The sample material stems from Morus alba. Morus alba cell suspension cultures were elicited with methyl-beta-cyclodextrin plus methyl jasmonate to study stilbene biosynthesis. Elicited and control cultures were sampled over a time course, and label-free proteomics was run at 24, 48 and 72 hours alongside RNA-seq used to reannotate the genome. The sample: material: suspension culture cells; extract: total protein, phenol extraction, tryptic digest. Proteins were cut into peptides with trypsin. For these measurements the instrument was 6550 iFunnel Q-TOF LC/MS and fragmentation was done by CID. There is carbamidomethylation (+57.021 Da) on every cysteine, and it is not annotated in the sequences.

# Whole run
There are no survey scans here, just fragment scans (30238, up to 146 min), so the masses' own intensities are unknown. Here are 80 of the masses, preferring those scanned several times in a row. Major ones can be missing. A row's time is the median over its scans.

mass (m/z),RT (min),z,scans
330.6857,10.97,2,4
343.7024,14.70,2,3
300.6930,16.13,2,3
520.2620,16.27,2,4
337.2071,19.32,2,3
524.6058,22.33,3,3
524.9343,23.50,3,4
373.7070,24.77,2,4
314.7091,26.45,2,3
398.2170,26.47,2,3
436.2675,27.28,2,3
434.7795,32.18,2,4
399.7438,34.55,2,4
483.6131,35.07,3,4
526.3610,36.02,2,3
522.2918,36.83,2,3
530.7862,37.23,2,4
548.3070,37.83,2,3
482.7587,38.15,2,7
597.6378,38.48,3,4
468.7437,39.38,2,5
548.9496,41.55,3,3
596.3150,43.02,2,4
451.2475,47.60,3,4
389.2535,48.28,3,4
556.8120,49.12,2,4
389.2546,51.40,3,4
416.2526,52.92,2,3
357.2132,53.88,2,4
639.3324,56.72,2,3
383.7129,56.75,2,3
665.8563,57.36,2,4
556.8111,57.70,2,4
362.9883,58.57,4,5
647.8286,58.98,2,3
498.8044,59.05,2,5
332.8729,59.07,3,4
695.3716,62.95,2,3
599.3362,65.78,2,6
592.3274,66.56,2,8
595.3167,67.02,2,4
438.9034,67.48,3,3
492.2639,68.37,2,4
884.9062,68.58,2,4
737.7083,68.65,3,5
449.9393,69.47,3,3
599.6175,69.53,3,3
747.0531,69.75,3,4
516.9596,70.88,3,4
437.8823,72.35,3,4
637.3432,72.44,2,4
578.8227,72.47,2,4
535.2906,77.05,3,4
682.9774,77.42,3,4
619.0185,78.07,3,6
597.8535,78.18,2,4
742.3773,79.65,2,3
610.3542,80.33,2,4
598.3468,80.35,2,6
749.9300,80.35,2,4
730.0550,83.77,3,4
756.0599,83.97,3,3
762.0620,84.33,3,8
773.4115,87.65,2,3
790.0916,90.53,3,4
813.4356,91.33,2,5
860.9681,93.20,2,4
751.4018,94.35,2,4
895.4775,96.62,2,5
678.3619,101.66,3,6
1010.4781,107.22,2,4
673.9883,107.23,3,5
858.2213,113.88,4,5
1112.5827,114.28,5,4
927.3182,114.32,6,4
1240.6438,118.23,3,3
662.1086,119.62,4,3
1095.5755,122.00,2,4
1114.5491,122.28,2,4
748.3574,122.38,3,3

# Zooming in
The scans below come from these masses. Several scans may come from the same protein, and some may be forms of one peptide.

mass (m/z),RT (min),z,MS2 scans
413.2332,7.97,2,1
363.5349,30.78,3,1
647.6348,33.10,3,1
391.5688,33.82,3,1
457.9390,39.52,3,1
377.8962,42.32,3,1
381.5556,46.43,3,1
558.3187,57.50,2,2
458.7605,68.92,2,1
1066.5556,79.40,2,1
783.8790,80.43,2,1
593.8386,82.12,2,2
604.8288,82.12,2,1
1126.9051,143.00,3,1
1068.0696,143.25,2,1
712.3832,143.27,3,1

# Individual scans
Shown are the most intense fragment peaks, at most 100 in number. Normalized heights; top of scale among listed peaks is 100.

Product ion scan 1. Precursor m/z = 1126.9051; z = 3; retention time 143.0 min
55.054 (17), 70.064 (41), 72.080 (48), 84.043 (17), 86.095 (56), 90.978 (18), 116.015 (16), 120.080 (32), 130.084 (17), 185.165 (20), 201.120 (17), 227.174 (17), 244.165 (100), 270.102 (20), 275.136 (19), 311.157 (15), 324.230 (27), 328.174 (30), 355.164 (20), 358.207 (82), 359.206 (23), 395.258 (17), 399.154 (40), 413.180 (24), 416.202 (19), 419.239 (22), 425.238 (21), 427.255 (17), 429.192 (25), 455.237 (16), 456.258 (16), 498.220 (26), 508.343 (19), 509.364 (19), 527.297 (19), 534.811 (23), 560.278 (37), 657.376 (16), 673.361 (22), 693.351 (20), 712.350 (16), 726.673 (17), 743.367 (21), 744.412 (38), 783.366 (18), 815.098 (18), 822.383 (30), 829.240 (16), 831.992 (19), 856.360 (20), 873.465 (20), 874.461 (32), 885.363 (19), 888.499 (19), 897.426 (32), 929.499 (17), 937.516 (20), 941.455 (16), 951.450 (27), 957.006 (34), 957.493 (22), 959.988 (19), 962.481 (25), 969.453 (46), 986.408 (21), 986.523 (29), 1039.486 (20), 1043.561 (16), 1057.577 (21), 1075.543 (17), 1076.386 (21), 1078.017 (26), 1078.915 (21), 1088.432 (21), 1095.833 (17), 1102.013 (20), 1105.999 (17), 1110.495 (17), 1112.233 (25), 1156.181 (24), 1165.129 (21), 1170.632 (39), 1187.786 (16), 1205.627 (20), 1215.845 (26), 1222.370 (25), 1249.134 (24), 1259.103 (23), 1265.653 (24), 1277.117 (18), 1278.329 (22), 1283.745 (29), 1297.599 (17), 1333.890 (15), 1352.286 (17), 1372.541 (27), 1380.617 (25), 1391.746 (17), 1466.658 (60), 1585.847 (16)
Fragment assignments: no ion series assigned
Leading candidate: unidentified

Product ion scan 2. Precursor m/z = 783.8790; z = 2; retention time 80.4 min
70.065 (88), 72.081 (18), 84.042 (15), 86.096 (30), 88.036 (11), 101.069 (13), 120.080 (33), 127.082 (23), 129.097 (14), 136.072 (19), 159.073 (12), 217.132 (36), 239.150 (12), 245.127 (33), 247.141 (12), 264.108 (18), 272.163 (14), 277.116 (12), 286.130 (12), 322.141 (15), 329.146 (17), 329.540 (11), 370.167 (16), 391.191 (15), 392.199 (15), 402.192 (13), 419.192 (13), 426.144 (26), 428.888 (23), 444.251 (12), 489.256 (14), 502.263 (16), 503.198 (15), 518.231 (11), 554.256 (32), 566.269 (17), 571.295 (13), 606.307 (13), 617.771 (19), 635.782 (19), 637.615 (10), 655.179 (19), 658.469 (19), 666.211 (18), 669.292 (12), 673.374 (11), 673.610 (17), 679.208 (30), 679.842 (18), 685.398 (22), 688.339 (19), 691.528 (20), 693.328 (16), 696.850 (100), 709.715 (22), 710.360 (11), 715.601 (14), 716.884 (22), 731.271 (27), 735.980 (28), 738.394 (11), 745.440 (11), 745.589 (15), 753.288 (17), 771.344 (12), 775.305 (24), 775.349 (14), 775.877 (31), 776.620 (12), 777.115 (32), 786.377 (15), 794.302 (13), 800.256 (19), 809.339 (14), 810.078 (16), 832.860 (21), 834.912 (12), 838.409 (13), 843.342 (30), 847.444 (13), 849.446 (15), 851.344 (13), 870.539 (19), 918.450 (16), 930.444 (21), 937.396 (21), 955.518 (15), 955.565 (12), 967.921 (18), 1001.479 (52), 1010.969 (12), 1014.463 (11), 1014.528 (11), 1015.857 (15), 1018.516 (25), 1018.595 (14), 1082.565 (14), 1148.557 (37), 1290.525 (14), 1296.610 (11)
Fragment assignments:
696.850 → y11++
70.065 → imm(P)
1001.479 → y8
1148.557 → y9
120.080 → imm(F)
554.256 → y4
930.444 → y7
688.339 → y11-NH3++
329.146 → y2
566.269 → b5
693.328 → b12++
392.199 → int PFF
775.349 → precursor-NH3++
419.192 → b4
710.360 → y5
Leading candidate: SSPFFAGYRPQFY, probability 0.99
Protein: Elongation factor Tu (L484_001831, W9S434, Morus notabilis)

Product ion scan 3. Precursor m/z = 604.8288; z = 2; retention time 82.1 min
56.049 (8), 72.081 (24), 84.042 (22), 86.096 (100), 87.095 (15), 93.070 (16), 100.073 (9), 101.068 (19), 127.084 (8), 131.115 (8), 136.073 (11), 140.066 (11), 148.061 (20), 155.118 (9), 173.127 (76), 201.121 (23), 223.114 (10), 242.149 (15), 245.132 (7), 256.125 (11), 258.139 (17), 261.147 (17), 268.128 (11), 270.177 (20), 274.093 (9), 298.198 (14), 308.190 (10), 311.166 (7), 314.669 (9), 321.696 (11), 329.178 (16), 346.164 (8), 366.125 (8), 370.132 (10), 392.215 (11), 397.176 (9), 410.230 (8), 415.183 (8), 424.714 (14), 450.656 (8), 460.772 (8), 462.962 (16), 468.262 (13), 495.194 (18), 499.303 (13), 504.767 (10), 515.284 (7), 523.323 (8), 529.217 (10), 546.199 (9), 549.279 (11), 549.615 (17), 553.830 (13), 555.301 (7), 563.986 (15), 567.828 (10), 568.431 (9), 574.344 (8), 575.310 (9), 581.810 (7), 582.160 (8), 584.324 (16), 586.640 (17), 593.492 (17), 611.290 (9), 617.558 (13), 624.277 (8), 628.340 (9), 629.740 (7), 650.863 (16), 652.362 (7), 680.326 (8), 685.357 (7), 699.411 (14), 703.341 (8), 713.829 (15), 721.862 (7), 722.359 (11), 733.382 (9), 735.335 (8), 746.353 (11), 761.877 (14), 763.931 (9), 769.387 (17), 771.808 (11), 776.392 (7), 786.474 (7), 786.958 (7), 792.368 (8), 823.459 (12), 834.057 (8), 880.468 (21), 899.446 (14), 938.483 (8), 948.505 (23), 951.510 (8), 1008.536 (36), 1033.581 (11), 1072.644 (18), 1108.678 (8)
Fragment assignments: no ion series assigned
Leading candidate: none found

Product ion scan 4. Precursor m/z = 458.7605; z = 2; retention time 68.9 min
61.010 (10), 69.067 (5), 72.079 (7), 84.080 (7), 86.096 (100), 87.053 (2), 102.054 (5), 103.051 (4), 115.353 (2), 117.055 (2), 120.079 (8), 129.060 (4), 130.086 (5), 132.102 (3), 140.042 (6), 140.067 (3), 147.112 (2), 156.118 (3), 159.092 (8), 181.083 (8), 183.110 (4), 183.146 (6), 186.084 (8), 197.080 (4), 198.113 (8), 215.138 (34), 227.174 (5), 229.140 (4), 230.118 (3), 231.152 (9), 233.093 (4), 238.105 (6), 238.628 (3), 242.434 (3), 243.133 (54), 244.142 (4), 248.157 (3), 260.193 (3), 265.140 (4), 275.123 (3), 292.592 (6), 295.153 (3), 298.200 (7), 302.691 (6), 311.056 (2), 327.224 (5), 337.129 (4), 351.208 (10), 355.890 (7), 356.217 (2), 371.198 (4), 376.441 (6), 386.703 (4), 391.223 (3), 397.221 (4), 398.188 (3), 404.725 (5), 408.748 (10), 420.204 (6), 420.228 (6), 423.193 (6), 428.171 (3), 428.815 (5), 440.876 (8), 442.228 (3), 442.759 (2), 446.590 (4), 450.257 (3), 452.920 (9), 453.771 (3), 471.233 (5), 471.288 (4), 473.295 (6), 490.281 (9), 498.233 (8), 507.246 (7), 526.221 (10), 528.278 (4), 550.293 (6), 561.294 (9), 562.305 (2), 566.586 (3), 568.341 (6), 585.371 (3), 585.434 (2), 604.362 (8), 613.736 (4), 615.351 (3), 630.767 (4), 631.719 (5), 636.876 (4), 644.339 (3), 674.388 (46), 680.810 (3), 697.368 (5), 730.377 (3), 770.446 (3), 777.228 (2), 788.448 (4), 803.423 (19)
Fragment assignments:
86.096 → imm(L/I)
243.133 → b2
674.388 → y5
215.138 → a2
803.423 → y6
561.294 → y4
159.092 → imm(W)
84.080 → imm(K-NH3)
130.086 → y1-NH3
102.054 → imm(E)
471.233 → b4
528.278 → int IDWI
260.193 → y2
147.112 → y1
356.217 → b3
Leading candidate: IEIDWIK, probability 0.90
Protein: NADH:ubiquinone oxidoreductase intermediate-associated protein 30 domain-containing protein (L484_007120, W9RRQ8, Morus notabilis)

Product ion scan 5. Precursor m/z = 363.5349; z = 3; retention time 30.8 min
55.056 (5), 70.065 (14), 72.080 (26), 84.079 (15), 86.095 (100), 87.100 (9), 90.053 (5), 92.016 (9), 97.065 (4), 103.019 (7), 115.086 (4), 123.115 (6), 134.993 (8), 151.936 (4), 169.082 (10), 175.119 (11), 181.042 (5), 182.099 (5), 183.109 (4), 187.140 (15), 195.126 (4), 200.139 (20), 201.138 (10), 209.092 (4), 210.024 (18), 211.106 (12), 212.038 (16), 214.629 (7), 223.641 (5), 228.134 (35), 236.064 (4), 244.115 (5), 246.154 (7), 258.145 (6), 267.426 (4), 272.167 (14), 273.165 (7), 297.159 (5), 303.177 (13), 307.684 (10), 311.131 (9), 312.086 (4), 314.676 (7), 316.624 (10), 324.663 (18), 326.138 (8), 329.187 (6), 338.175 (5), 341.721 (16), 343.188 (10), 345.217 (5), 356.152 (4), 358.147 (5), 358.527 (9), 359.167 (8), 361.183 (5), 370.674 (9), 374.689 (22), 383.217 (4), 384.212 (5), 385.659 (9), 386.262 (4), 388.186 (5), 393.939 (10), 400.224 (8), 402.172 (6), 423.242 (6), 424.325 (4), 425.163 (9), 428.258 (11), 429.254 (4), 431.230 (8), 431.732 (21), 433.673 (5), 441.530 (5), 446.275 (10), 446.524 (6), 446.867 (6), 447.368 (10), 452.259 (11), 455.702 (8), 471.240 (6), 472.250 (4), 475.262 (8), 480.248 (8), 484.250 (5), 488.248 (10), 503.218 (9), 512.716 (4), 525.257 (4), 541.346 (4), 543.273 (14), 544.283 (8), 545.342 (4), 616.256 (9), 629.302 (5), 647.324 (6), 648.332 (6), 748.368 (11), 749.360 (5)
Fragment assignments:
86.095 → imm(L/I)
228.134 → b2
374.689 → y6++
200.139 → a2
211.106 → b2-NH3
748.368 → y6
175.119 → y1
488.248 → y8++
87.100 → imm(L/I) isotope
431.230 → y7++
246.154 → y2
647.324 → y5
383.217 → y3
Leading candidate: LNLTYTHAR, probability 0.99
Protein: a variant or close relative of VWFA domain-containing protein (L484_010148, W9RY76, Morus notabilis)

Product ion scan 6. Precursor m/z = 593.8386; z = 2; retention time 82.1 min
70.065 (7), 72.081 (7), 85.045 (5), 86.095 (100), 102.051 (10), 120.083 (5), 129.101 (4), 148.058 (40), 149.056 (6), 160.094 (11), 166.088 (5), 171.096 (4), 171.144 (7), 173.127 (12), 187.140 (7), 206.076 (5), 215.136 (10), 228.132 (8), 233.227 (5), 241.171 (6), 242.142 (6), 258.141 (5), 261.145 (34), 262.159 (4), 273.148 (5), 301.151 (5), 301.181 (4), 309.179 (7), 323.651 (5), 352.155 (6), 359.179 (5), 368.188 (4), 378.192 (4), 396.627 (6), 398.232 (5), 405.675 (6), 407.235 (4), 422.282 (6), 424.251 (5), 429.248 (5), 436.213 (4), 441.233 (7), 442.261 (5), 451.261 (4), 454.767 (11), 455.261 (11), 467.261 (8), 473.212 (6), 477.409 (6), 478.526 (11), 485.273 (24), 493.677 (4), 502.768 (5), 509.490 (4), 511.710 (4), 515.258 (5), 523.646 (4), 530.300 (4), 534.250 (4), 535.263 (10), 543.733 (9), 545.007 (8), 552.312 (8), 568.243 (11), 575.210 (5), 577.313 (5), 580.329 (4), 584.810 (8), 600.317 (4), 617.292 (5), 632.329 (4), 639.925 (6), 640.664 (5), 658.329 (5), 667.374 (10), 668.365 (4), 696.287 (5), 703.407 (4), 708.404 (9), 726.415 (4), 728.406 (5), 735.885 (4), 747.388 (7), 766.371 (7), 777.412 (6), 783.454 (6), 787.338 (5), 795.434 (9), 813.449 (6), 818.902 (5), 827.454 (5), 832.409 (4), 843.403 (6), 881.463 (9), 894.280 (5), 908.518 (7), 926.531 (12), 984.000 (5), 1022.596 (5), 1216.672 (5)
Fragment assignments:
86.095 → imm(L/I)
148.058 → y1
261.145 → y2
485.273 → b6
173.127 → a2
926.531 → b10
708.404 → b8-H2O
795.434 → b9-H2O
228.132 → int VGA
467.261 → b6-H2O
72.081 → imm(V)
908.518 → b10-H2O
813.449 → b9
783.454 → y7-H2O
1022.596 → b11-NH3
368.188 → b5-H2O
726.415 → b8
Leading candidate: TVGAGVIQSIIE, probability 0.99
Protein: Elongation factor Tu (L484_001831, W9S434, Morus notabilis)

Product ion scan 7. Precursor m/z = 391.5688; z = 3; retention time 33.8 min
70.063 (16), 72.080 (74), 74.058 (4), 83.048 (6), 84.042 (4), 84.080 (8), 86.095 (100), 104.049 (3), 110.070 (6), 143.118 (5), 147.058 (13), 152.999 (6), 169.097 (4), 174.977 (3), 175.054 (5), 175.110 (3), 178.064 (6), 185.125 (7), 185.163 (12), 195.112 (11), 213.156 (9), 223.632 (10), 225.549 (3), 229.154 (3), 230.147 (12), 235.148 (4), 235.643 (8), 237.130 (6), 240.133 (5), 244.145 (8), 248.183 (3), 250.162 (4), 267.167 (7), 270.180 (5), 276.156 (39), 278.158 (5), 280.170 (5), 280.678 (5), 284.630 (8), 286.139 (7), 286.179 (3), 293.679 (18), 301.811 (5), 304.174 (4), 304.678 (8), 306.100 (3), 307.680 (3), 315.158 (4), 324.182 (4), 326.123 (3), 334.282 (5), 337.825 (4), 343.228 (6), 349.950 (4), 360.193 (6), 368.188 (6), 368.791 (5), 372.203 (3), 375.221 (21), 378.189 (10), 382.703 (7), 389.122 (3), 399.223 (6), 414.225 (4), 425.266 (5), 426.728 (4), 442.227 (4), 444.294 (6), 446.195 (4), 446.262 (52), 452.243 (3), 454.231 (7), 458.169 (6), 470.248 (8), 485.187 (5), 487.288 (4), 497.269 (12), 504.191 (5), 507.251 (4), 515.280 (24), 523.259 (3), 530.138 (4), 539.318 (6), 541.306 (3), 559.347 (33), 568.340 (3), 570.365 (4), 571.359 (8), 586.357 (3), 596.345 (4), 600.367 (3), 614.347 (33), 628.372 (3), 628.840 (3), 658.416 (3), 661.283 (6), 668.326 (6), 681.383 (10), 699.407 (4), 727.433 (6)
Fragment assignments:
86.095 → imm(L/I)
72.080 → imm(V)
446.262 → y4
276.156 → y2
614.347 → b6
559.347 → y5
515.280 → b5
375.221 → y3
230.147 → b2
497.269 → b5-H2O
223.632 → y4++
84.080 → imm(K-NH3)
286.139 → int EGV
727.433 → b7
487.288 → a5
596.345 → b6-H2O
658.416 → y6
586.357 → a6
307.680 → b6++
Leading candidate: TKEGVVLAVEK, probability 0.99
Protein: Proteasome subunit alpha type (L484_024735, W9RD00, Morus notabilis)

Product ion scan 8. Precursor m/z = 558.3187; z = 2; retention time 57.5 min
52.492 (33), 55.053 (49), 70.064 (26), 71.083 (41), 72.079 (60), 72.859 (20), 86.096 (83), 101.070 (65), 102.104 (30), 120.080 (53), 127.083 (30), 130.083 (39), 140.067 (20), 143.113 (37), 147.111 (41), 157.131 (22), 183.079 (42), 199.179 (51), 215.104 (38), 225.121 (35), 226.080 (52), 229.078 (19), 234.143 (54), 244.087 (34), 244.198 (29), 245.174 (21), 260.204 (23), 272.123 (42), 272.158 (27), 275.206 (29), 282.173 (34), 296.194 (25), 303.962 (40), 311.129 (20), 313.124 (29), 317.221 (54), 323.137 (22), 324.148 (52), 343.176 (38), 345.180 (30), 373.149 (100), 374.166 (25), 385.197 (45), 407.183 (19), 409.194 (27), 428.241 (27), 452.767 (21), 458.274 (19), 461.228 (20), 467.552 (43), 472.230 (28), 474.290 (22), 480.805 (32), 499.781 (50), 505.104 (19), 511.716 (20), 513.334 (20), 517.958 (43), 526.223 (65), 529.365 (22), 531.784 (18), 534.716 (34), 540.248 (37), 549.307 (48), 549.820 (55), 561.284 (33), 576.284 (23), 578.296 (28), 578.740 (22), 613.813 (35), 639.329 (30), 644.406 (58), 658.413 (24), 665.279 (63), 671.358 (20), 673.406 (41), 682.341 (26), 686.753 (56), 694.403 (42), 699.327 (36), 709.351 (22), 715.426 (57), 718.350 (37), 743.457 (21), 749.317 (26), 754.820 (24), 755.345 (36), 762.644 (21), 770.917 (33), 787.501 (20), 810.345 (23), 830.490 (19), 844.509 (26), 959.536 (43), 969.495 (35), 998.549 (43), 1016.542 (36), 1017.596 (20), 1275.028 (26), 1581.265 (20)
Fragment assignments:
86.096 → imm(L/I)
72.079 → imm(V)
644.406 → y6
317.221 → y3
499.781 → y10-H2O++
549.307 → precursor-H2O++
959.536 → y9
998.549 → y10-H2O
272.123 → b3
147.111 → y1
130.083 → y1-NH3
1016.542 → y10
472.230 → b5
844.509 → y8
682.341 → b7-H2O
529.365 → y5
743.457 → y7
Leading candidate: VGDTVDIVGLK, probability 0.99
Protein: a variant or close relative of Elongation factor Tu (L484_001831, W9S434, Morus notabilis)

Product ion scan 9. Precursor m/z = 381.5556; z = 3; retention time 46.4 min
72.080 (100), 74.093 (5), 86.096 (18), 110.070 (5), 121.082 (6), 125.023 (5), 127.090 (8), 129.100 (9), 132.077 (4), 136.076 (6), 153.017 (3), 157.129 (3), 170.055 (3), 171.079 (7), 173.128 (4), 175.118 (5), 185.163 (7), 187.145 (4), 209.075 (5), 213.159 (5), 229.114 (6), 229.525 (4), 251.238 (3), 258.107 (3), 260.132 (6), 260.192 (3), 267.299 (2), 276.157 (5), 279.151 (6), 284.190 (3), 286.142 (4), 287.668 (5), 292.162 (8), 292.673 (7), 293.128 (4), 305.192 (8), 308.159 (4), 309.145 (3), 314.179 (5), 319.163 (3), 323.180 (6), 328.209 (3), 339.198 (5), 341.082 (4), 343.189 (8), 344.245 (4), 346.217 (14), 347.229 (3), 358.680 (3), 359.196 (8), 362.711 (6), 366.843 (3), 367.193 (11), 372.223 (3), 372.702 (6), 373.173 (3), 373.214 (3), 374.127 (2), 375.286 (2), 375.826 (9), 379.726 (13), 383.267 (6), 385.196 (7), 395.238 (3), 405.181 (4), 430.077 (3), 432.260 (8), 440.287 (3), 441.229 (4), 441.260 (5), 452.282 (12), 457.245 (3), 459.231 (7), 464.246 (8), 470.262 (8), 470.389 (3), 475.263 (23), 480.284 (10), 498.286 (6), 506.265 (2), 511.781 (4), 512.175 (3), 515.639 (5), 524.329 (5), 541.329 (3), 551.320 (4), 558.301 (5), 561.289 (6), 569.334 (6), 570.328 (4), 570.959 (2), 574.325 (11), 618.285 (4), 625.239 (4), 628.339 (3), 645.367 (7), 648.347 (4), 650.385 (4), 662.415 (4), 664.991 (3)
Fragment assignments:
72.080 → imm(V)
475.263 → y3
86.096 → imm(L/I)
346.217 → y2
379.726 → y6++
367.193 → b4-H2O
574.325 → y4
480.284 → b5-H2O
645.367 → y5
185.163 → int VL-CO
498.286 → b5
279.151 → y4-NH3++
383.267 → int VVLA
569.334 → b6
314.179 → y5-H2O++
175.118 → y1
213.159 → int VL
287.668 → y4++
286.142 → b3
650.385 → b7-H2O
551.320 → b6-H2O
328.209 → y2-H2O
628.339 → y5-NH3
457.245 → y3-H2O
541.329 → a6
Leading candidate: EGVVLAVEK[Carbamyl]R, probability 0.90
Protein: Proteasome subunit alpha type (L484_024735, W9RD00, Morus notabilis)

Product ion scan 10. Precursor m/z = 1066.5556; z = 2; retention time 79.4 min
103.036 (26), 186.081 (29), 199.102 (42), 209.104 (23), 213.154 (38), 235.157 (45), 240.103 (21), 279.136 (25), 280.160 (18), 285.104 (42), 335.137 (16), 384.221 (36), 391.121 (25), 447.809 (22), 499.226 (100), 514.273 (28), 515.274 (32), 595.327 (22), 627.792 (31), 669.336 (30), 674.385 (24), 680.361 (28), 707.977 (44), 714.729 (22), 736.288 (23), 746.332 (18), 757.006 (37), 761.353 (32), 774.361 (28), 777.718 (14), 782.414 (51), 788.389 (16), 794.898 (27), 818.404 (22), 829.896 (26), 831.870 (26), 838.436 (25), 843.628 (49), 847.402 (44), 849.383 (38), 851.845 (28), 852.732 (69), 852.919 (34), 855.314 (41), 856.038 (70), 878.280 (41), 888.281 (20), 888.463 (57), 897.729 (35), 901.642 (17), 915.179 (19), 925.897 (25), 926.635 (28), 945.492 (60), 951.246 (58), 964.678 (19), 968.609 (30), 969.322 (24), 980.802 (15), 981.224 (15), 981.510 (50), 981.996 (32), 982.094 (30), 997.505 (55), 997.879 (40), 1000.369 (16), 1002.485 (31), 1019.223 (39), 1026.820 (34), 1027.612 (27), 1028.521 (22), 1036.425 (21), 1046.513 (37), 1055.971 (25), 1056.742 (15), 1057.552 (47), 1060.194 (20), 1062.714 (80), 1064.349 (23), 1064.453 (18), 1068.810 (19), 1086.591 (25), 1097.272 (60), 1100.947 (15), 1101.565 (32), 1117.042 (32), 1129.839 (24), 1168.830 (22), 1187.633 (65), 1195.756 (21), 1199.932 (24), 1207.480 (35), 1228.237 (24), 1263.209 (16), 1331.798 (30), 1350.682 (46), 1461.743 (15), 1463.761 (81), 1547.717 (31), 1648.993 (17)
Fragment assignments:
1463.761 → y13
1187.633 → y11
945.492 → b8
782.414 → b7
981.510 → y17++
1057.552 → precursor-H2O++
1350.682 → y12
1046.513 → b9
669.336 → b6
514.273 → b5-H2O
829.896 → b15++
1086.591 → y10
674.385 → y6
1028.521 → b9-H2O
Leading candidate: VAPTYHLYTPSEVEAVISR, probability 0.90
Protein: Proteasome subunit alpha type (L484_024735, W9RD00, Morus notabilis)

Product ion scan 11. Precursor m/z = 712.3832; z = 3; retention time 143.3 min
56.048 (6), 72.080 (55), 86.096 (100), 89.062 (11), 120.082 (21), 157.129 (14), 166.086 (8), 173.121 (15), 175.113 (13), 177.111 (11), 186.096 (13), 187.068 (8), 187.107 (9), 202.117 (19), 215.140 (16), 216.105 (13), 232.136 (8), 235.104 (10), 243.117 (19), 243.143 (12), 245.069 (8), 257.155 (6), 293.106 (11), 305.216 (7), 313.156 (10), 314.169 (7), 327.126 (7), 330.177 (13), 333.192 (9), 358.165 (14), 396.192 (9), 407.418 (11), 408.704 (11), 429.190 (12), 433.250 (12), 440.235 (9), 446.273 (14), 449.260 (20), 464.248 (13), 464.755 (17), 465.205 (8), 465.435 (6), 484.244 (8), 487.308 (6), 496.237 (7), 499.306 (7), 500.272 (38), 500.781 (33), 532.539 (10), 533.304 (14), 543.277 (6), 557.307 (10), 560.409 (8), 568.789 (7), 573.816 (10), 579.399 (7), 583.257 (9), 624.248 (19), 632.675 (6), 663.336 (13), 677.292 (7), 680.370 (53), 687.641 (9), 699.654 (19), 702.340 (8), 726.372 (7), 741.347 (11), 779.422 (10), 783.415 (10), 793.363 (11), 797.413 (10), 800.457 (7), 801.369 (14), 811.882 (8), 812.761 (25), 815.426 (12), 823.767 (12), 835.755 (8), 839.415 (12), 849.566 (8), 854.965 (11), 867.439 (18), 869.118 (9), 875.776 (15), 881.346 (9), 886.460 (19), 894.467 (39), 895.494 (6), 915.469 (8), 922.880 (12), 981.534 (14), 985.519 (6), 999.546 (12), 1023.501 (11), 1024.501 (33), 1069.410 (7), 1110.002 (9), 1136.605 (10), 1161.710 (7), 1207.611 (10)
Fragment assignments:
86.096 → imm(L/I)
72.080 → imm(V)
680.370 → y6
894.467 → y8
120.082 → imm(F)
202.117 → a2
981.534 → b9-H2O
533.304 → y5
446.273 → y4
663.336 → y6-NH3
815.426 → b7
999.546 → b9
1023.501 → y9
1207.611 → y11
1136.605 → y10
797.413 → b7-H2O
333.192 → y3
702.340 → b6
232.136 → y2
327.126 → b3-H2O
314.169 → int AIE
Leading candidate: QTDLPFLLAIEDVFSITGR, probability 0.99
Protein: Elongation factor Tu (L484_001831, W9S434, Morus notabilis)

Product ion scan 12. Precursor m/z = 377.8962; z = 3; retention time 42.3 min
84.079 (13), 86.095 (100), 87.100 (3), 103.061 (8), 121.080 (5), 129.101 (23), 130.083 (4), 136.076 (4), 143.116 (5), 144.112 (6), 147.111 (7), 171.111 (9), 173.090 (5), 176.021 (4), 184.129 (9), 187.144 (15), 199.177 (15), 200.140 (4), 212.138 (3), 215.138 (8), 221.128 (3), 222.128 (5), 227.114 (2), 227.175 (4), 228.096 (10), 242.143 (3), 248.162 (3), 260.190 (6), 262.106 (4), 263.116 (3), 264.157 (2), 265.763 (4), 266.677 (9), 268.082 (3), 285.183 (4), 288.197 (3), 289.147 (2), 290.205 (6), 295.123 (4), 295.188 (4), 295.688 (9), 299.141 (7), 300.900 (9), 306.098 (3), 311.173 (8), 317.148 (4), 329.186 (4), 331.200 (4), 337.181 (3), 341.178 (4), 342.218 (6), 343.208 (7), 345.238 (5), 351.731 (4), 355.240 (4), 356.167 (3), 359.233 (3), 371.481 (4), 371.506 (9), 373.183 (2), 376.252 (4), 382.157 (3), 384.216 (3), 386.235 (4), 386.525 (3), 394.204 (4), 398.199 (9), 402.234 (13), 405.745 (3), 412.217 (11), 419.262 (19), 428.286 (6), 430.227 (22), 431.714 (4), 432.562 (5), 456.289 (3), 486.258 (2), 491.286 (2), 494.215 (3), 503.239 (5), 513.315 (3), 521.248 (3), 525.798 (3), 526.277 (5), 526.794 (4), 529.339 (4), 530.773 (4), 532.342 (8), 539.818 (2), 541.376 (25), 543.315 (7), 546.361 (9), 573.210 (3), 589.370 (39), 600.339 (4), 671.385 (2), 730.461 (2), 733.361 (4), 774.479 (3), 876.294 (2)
Fragment assignments:
86.095 → imm(L/I)
589.370 → y5
129.101 → y1-H2O
430.227 → b5
419.262 → y3
402.234 → y3-NH3
412.217 → b5-H2O
266.677 → y4++
171.111 → b2
532.342 → y4
543.315 → b6
147.111 → y1
143.116 → a2
317.148 → int GSTA
295.188 → y5++
351.731 → y6++
600.339 → b7
341.178 → b4-H2O
248.162 → y2
Leading candidate: LGSTAIGLK[Carbamyl]TK, probability 0.85; or something unlisted, probability 0.15
Protein: Proteasome subunit alpha type (L484_024735, W9RD00, Morus notabilis)

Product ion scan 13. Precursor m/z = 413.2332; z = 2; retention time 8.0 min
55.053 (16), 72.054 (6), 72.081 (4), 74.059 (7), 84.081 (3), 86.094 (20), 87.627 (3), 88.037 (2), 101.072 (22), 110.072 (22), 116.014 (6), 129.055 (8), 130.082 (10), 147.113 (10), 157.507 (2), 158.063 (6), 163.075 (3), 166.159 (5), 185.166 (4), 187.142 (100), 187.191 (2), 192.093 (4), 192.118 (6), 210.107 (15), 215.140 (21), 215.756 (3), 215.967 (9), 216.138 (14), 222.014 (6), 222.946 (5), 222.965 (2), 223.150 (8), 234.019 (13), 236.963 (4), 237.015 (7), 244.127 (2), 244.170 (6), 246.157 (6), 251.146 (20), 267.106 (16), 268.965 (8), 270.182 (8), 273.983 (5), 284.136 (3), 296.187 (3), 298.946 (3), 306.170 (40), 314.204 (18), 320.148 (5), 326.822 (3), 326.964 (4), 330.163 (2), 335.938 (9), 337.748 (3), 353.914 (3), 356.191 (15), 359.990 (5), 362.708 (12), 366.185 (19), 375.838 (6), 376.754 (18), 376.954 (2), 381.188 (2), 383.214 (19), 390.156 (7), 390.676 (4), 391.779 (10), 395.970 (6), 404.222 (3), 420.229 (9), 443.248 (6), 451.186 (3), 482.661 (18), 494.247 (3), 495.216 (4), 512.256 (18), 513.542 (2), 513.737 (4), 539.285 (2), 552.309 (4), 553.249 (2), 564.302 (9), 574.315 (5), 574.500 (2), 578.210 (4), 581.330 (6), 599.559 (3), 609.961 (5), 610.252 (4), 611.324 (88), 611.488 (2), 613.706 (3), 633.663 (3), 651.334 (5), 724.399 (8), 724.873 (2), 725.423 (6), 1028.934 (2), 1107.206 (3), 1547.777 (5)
Fragment assignments:
187.142 → a2
611.324 → y5
306.170 → y5++
110.072 → imm(H)
215.140 → b2
86.094 → imm(L/I)
383.214 → y3
366.185 → y3-NH3
314.204 → b3
512.256 → y4
267.106 → int EH
362.708 → y6++
724.399 → y6
74.059 → a1
246.157 → y2
443.248 → b4
651.334 → b6
72.081 → imm(V)
404.222 → precursor-H2O++
494.247 → y4-H2O
Leading candidate: TLVEHAR, probability 0.99
Protein: Proteasome subunit alpha type (L484_024735, W9RD00, Morus notabilis)

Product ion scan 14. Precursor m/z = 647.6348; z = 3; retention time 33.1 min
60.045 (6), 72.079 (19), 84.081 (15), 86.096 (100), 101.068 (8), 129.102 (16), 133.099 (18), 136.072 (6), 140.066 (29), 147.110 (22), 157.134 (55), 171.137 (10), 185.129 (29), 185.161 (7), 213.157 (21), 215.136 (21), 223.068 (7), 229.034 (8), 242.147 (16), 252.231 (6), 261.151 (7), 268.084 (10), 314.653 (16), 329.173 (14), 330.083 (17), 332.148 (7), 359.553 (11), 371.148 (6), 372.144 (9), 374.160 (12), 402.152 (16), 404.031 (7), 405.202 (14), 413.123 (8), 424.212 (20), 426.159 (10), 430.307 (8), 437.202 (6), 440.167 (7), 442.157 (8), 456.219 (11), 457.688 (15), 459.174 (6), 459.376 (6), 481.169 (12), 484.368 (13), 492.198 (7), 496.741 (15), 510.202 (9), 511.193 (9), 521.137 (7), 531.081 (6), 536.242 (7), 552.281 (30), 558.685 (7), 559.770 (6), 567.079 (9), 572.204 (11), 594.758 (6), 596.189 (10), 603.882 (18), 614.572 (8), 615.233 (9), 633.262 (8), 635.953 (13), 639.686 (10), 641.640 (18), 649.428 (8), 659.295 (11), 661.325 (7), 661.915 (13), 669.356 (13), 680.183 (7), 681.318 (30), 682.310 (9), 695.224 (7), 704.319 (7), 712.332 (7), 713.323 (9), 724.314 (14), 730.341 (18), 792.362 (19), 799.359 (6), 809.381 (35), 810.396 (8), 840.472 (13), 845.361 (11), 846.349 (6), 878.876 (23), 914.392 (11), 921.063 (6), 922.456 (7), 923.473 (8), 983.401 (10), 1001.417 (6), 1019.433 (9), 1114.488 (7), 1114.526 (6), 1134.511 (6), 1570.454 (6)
Fragment assignments:
86.096 → imm(L/I)
157.134 → a2
809.381 → y6
552.281 → y4
681.318 → y5
185.129 → b2
878.876 → y17++
424.212 → y3
792.362 → y6-NH3
730.341 → b9
641.640 → precursor-H2O+++
242.147 → b3
129.102 → y1-H2O
84.081 → imm(K-NH3)
496.741 → y8-NH3++
659.295 → b8
845.361 → b10
914.392 → b11-H2O
1019.433 → b12
1114.488 → b13-H2O
922.456 → y7
261.151 → y2
712.332 → b9-H2O
60.045 → imm(S)
1001.417 → b12-H2O
Leading candidate: AIGSGSEGADSSLQEQYNK, probability 0.99
Protein: Proteasome subunit alpha type (L484_024735, W9RD00, Morus notabilis)

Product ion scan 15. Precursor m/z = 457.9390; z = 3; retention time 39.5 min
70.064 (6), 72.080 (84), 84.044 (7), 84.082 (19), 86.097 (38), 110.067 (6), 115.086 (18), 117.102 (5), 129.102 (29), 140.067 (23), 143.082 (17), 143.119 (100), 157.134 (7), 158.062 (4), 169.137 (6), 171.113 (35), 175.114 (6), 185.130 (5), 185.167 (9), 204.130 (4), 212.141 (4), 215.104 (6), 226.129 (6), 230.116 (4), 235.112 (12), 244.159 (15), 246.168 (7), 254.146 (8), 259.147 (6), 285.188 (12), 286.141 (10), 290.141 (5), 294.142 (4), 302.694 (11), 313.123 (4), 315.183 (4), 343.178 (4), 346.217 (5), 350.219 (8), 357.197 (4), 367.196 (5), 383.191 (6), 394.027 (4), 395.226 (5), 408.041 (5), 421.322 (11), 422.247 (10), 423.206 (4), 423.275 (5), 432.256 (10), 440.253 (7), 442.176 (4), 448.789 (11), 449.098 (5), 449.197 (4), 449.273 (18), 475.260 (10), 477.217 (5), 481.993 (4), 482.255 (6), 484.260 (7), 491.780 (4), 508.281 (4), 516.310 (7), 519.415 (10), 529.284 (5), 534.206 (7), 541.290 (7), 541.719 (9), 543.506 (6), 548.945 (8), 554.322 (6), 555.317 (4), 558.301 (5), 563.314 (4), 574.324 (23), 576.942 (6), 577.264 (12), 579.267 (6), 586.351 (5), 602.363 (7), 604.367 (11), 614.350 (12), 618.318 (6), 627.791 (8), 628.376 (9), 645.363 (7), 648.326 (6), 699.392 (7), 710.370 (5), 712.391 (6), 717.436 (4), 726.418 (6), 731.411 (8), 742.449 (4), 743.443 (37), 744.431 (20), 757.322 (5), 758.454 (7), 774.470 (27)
Fragment assignments:
72.080 → imm(V)
86.097 → imm(L/I)
574.324 → y4
84.082 → imm(K-NH3)
449.273 → b9++
614.350 → b6
475.260 → y3
286.141 → int EGV
645.363 → y5
84.044 → imm(E-H2O)
758.454 → y6
346.217 → y2
586.351 → a6
563.314 → y10-NH3++
212.141 → b2-H2O
Leading candidate: TKEGVVLAVEK[Carbamyl]R, probability 0.30; or something unlisted, probability 0.70
Protein: Proteasome subunit alpha type (L484_024735, W9RD00, Morus notabilis), if the peptide is right

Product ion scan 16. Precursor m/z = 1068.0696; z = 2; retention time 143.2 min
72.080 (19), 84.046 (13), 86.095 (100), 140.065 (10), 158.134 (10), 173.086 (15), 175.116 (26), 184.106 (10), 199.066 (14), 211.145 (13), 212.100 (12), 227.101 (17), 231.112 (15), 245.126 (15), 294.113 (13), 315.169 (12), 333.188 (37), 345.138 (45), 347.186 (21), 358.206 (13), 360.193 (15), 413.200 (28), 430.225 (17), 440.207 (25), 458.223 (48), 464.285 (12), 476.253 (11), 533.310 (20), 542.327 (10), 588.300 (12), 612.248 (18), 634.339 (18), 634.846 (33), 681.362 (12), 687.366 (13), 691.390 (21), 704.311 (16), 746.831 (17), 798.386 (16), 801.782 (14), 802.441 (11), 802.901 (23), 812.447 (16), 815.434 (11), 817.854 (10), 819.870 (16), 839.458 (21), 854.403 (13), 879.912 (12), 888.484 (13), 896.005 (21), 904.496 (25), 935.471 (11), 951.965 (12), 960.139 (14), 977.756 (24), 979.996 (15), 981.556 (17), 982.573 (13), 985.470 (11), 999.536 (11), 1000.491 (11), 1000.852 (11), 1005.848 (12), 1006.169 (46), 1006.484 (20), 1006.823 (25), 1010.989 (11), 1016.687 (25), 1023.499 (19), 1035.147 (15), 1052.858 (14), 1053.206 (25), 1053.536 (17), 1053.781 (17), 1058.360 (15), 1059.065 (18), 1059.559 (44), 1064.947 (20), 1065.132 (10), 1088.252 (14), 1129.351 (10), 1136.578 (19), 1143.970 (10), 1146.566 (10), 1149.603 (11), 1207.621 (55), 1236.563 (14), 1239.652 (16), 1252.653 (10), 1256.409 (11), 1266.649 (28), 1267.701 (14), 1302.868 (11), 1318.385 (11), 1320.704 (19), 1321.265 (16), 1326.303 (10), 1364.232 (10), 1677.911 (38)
Same neutral mass as scan 11, at another charge and at about the same time. Shared peaks include scan 11's b7, b9, y3, y5, y9 and y11.
Fragment assignments:
86.095 → imm(L/I)
1207.621 → y11
458.223 → b4
345.138 → b3
1059.559 → precursor-NH3++
1677.911 → y15
333.188 → y3
175.116 → y1
440.207 → b4-H2O
896.005 → y16++
839.458 → y15++
1006.484 → y9-NH3
533.310 → y5
1320.704 → y12
1136.578 → y10
72.080 → imm(V)
1023.499 → y9
1059.065 → precursor-H2O++
981.556 → b9-H2O
430.225 → a4
798.386 → b7-NH3
212.100 → b2-H2O
999.536 → b9
815.434 → b7
542.327 → int PFLLA
Leading candidate: QTDLPFLLAIEDVFSITGR, probability 0.98
Protein: Elongation factor Tu (L484_001831, W9S434, Morus notabilis)

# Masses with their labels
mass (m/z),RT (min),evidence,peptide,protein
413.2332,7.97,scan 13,TLVEHAR,Proteasome subunit alpha type (W9RD00)
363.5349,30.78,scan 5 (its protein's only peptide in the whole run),LNLTYTHAR,a variant or close relative of VWFA domain-containing protein (W9RY76) (rests on one peptide)
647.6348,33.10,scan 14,AIGSGSEGADSSLQEQYNK,Proteasome subunit alpha type (W9RD00)
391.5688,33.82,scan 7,TKEGVVLAVEK,Proteasome subunit alpha type (W9RD00)
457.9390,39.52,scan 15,TKEGVVLAVEK[Carbamyl]R (only a guess),"Proteasome subunit alpha type (W9RD00), if the peptide is right"
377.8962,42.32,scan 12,LGSTAIGLK[Carbamyl]TK,Proteasome subunit alpha type (W9RD00)
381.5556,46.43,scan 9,EGVVLAVEK[Carbamyl]R,Proteasome subunit alpha type (W9RD00)
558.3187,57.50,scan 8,VGDTVDIVGLK,a variant or close relative of Elongation factor Tu (W9S434)
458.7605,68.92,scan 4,IEIDWIK,NADH:ubiquinone oxidoreductase intermediate-associated protein 30 domain-containing protein (W9RRQ8)
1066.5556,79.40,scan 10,VAPTYHLYTPSEVEAVISR,Proteasome subunit alpha type (W9RD00)
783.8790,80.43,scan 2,SSPFFAGYRPQFY,Elongation factor Tu (W9S434)
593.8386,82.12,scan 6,TVGAGVIQSIIE,Elongation factor Tu (W9S434)
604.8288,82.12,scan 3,unassigned,-
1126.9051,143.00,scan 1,unassigned,-
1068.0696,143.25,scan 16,QTDLPFLLAIEDVFSITGR,Elongation factor Tu (W9S434)
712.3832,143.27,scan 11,QTDLPFLLAIEDVFSITGR,Elongation factor Tu (W9S434)

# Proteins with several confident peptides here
- Scans 2, 6, 8, 11 and 16: 4 peptides of Elongation factor Tu (L484_001831, W9S434, Morus notabilis) or of its close relatives.
- Scans 7, 9, 10, 12, 13 and 14: 6 peptides of Proteasome subunit alpha type (L484_024735, W9RD00, Morus notabilis). These scans cover residues 43-63, 97-103, 177-195 and 228-246 of its 247 residues. Scan 15 may belong here too.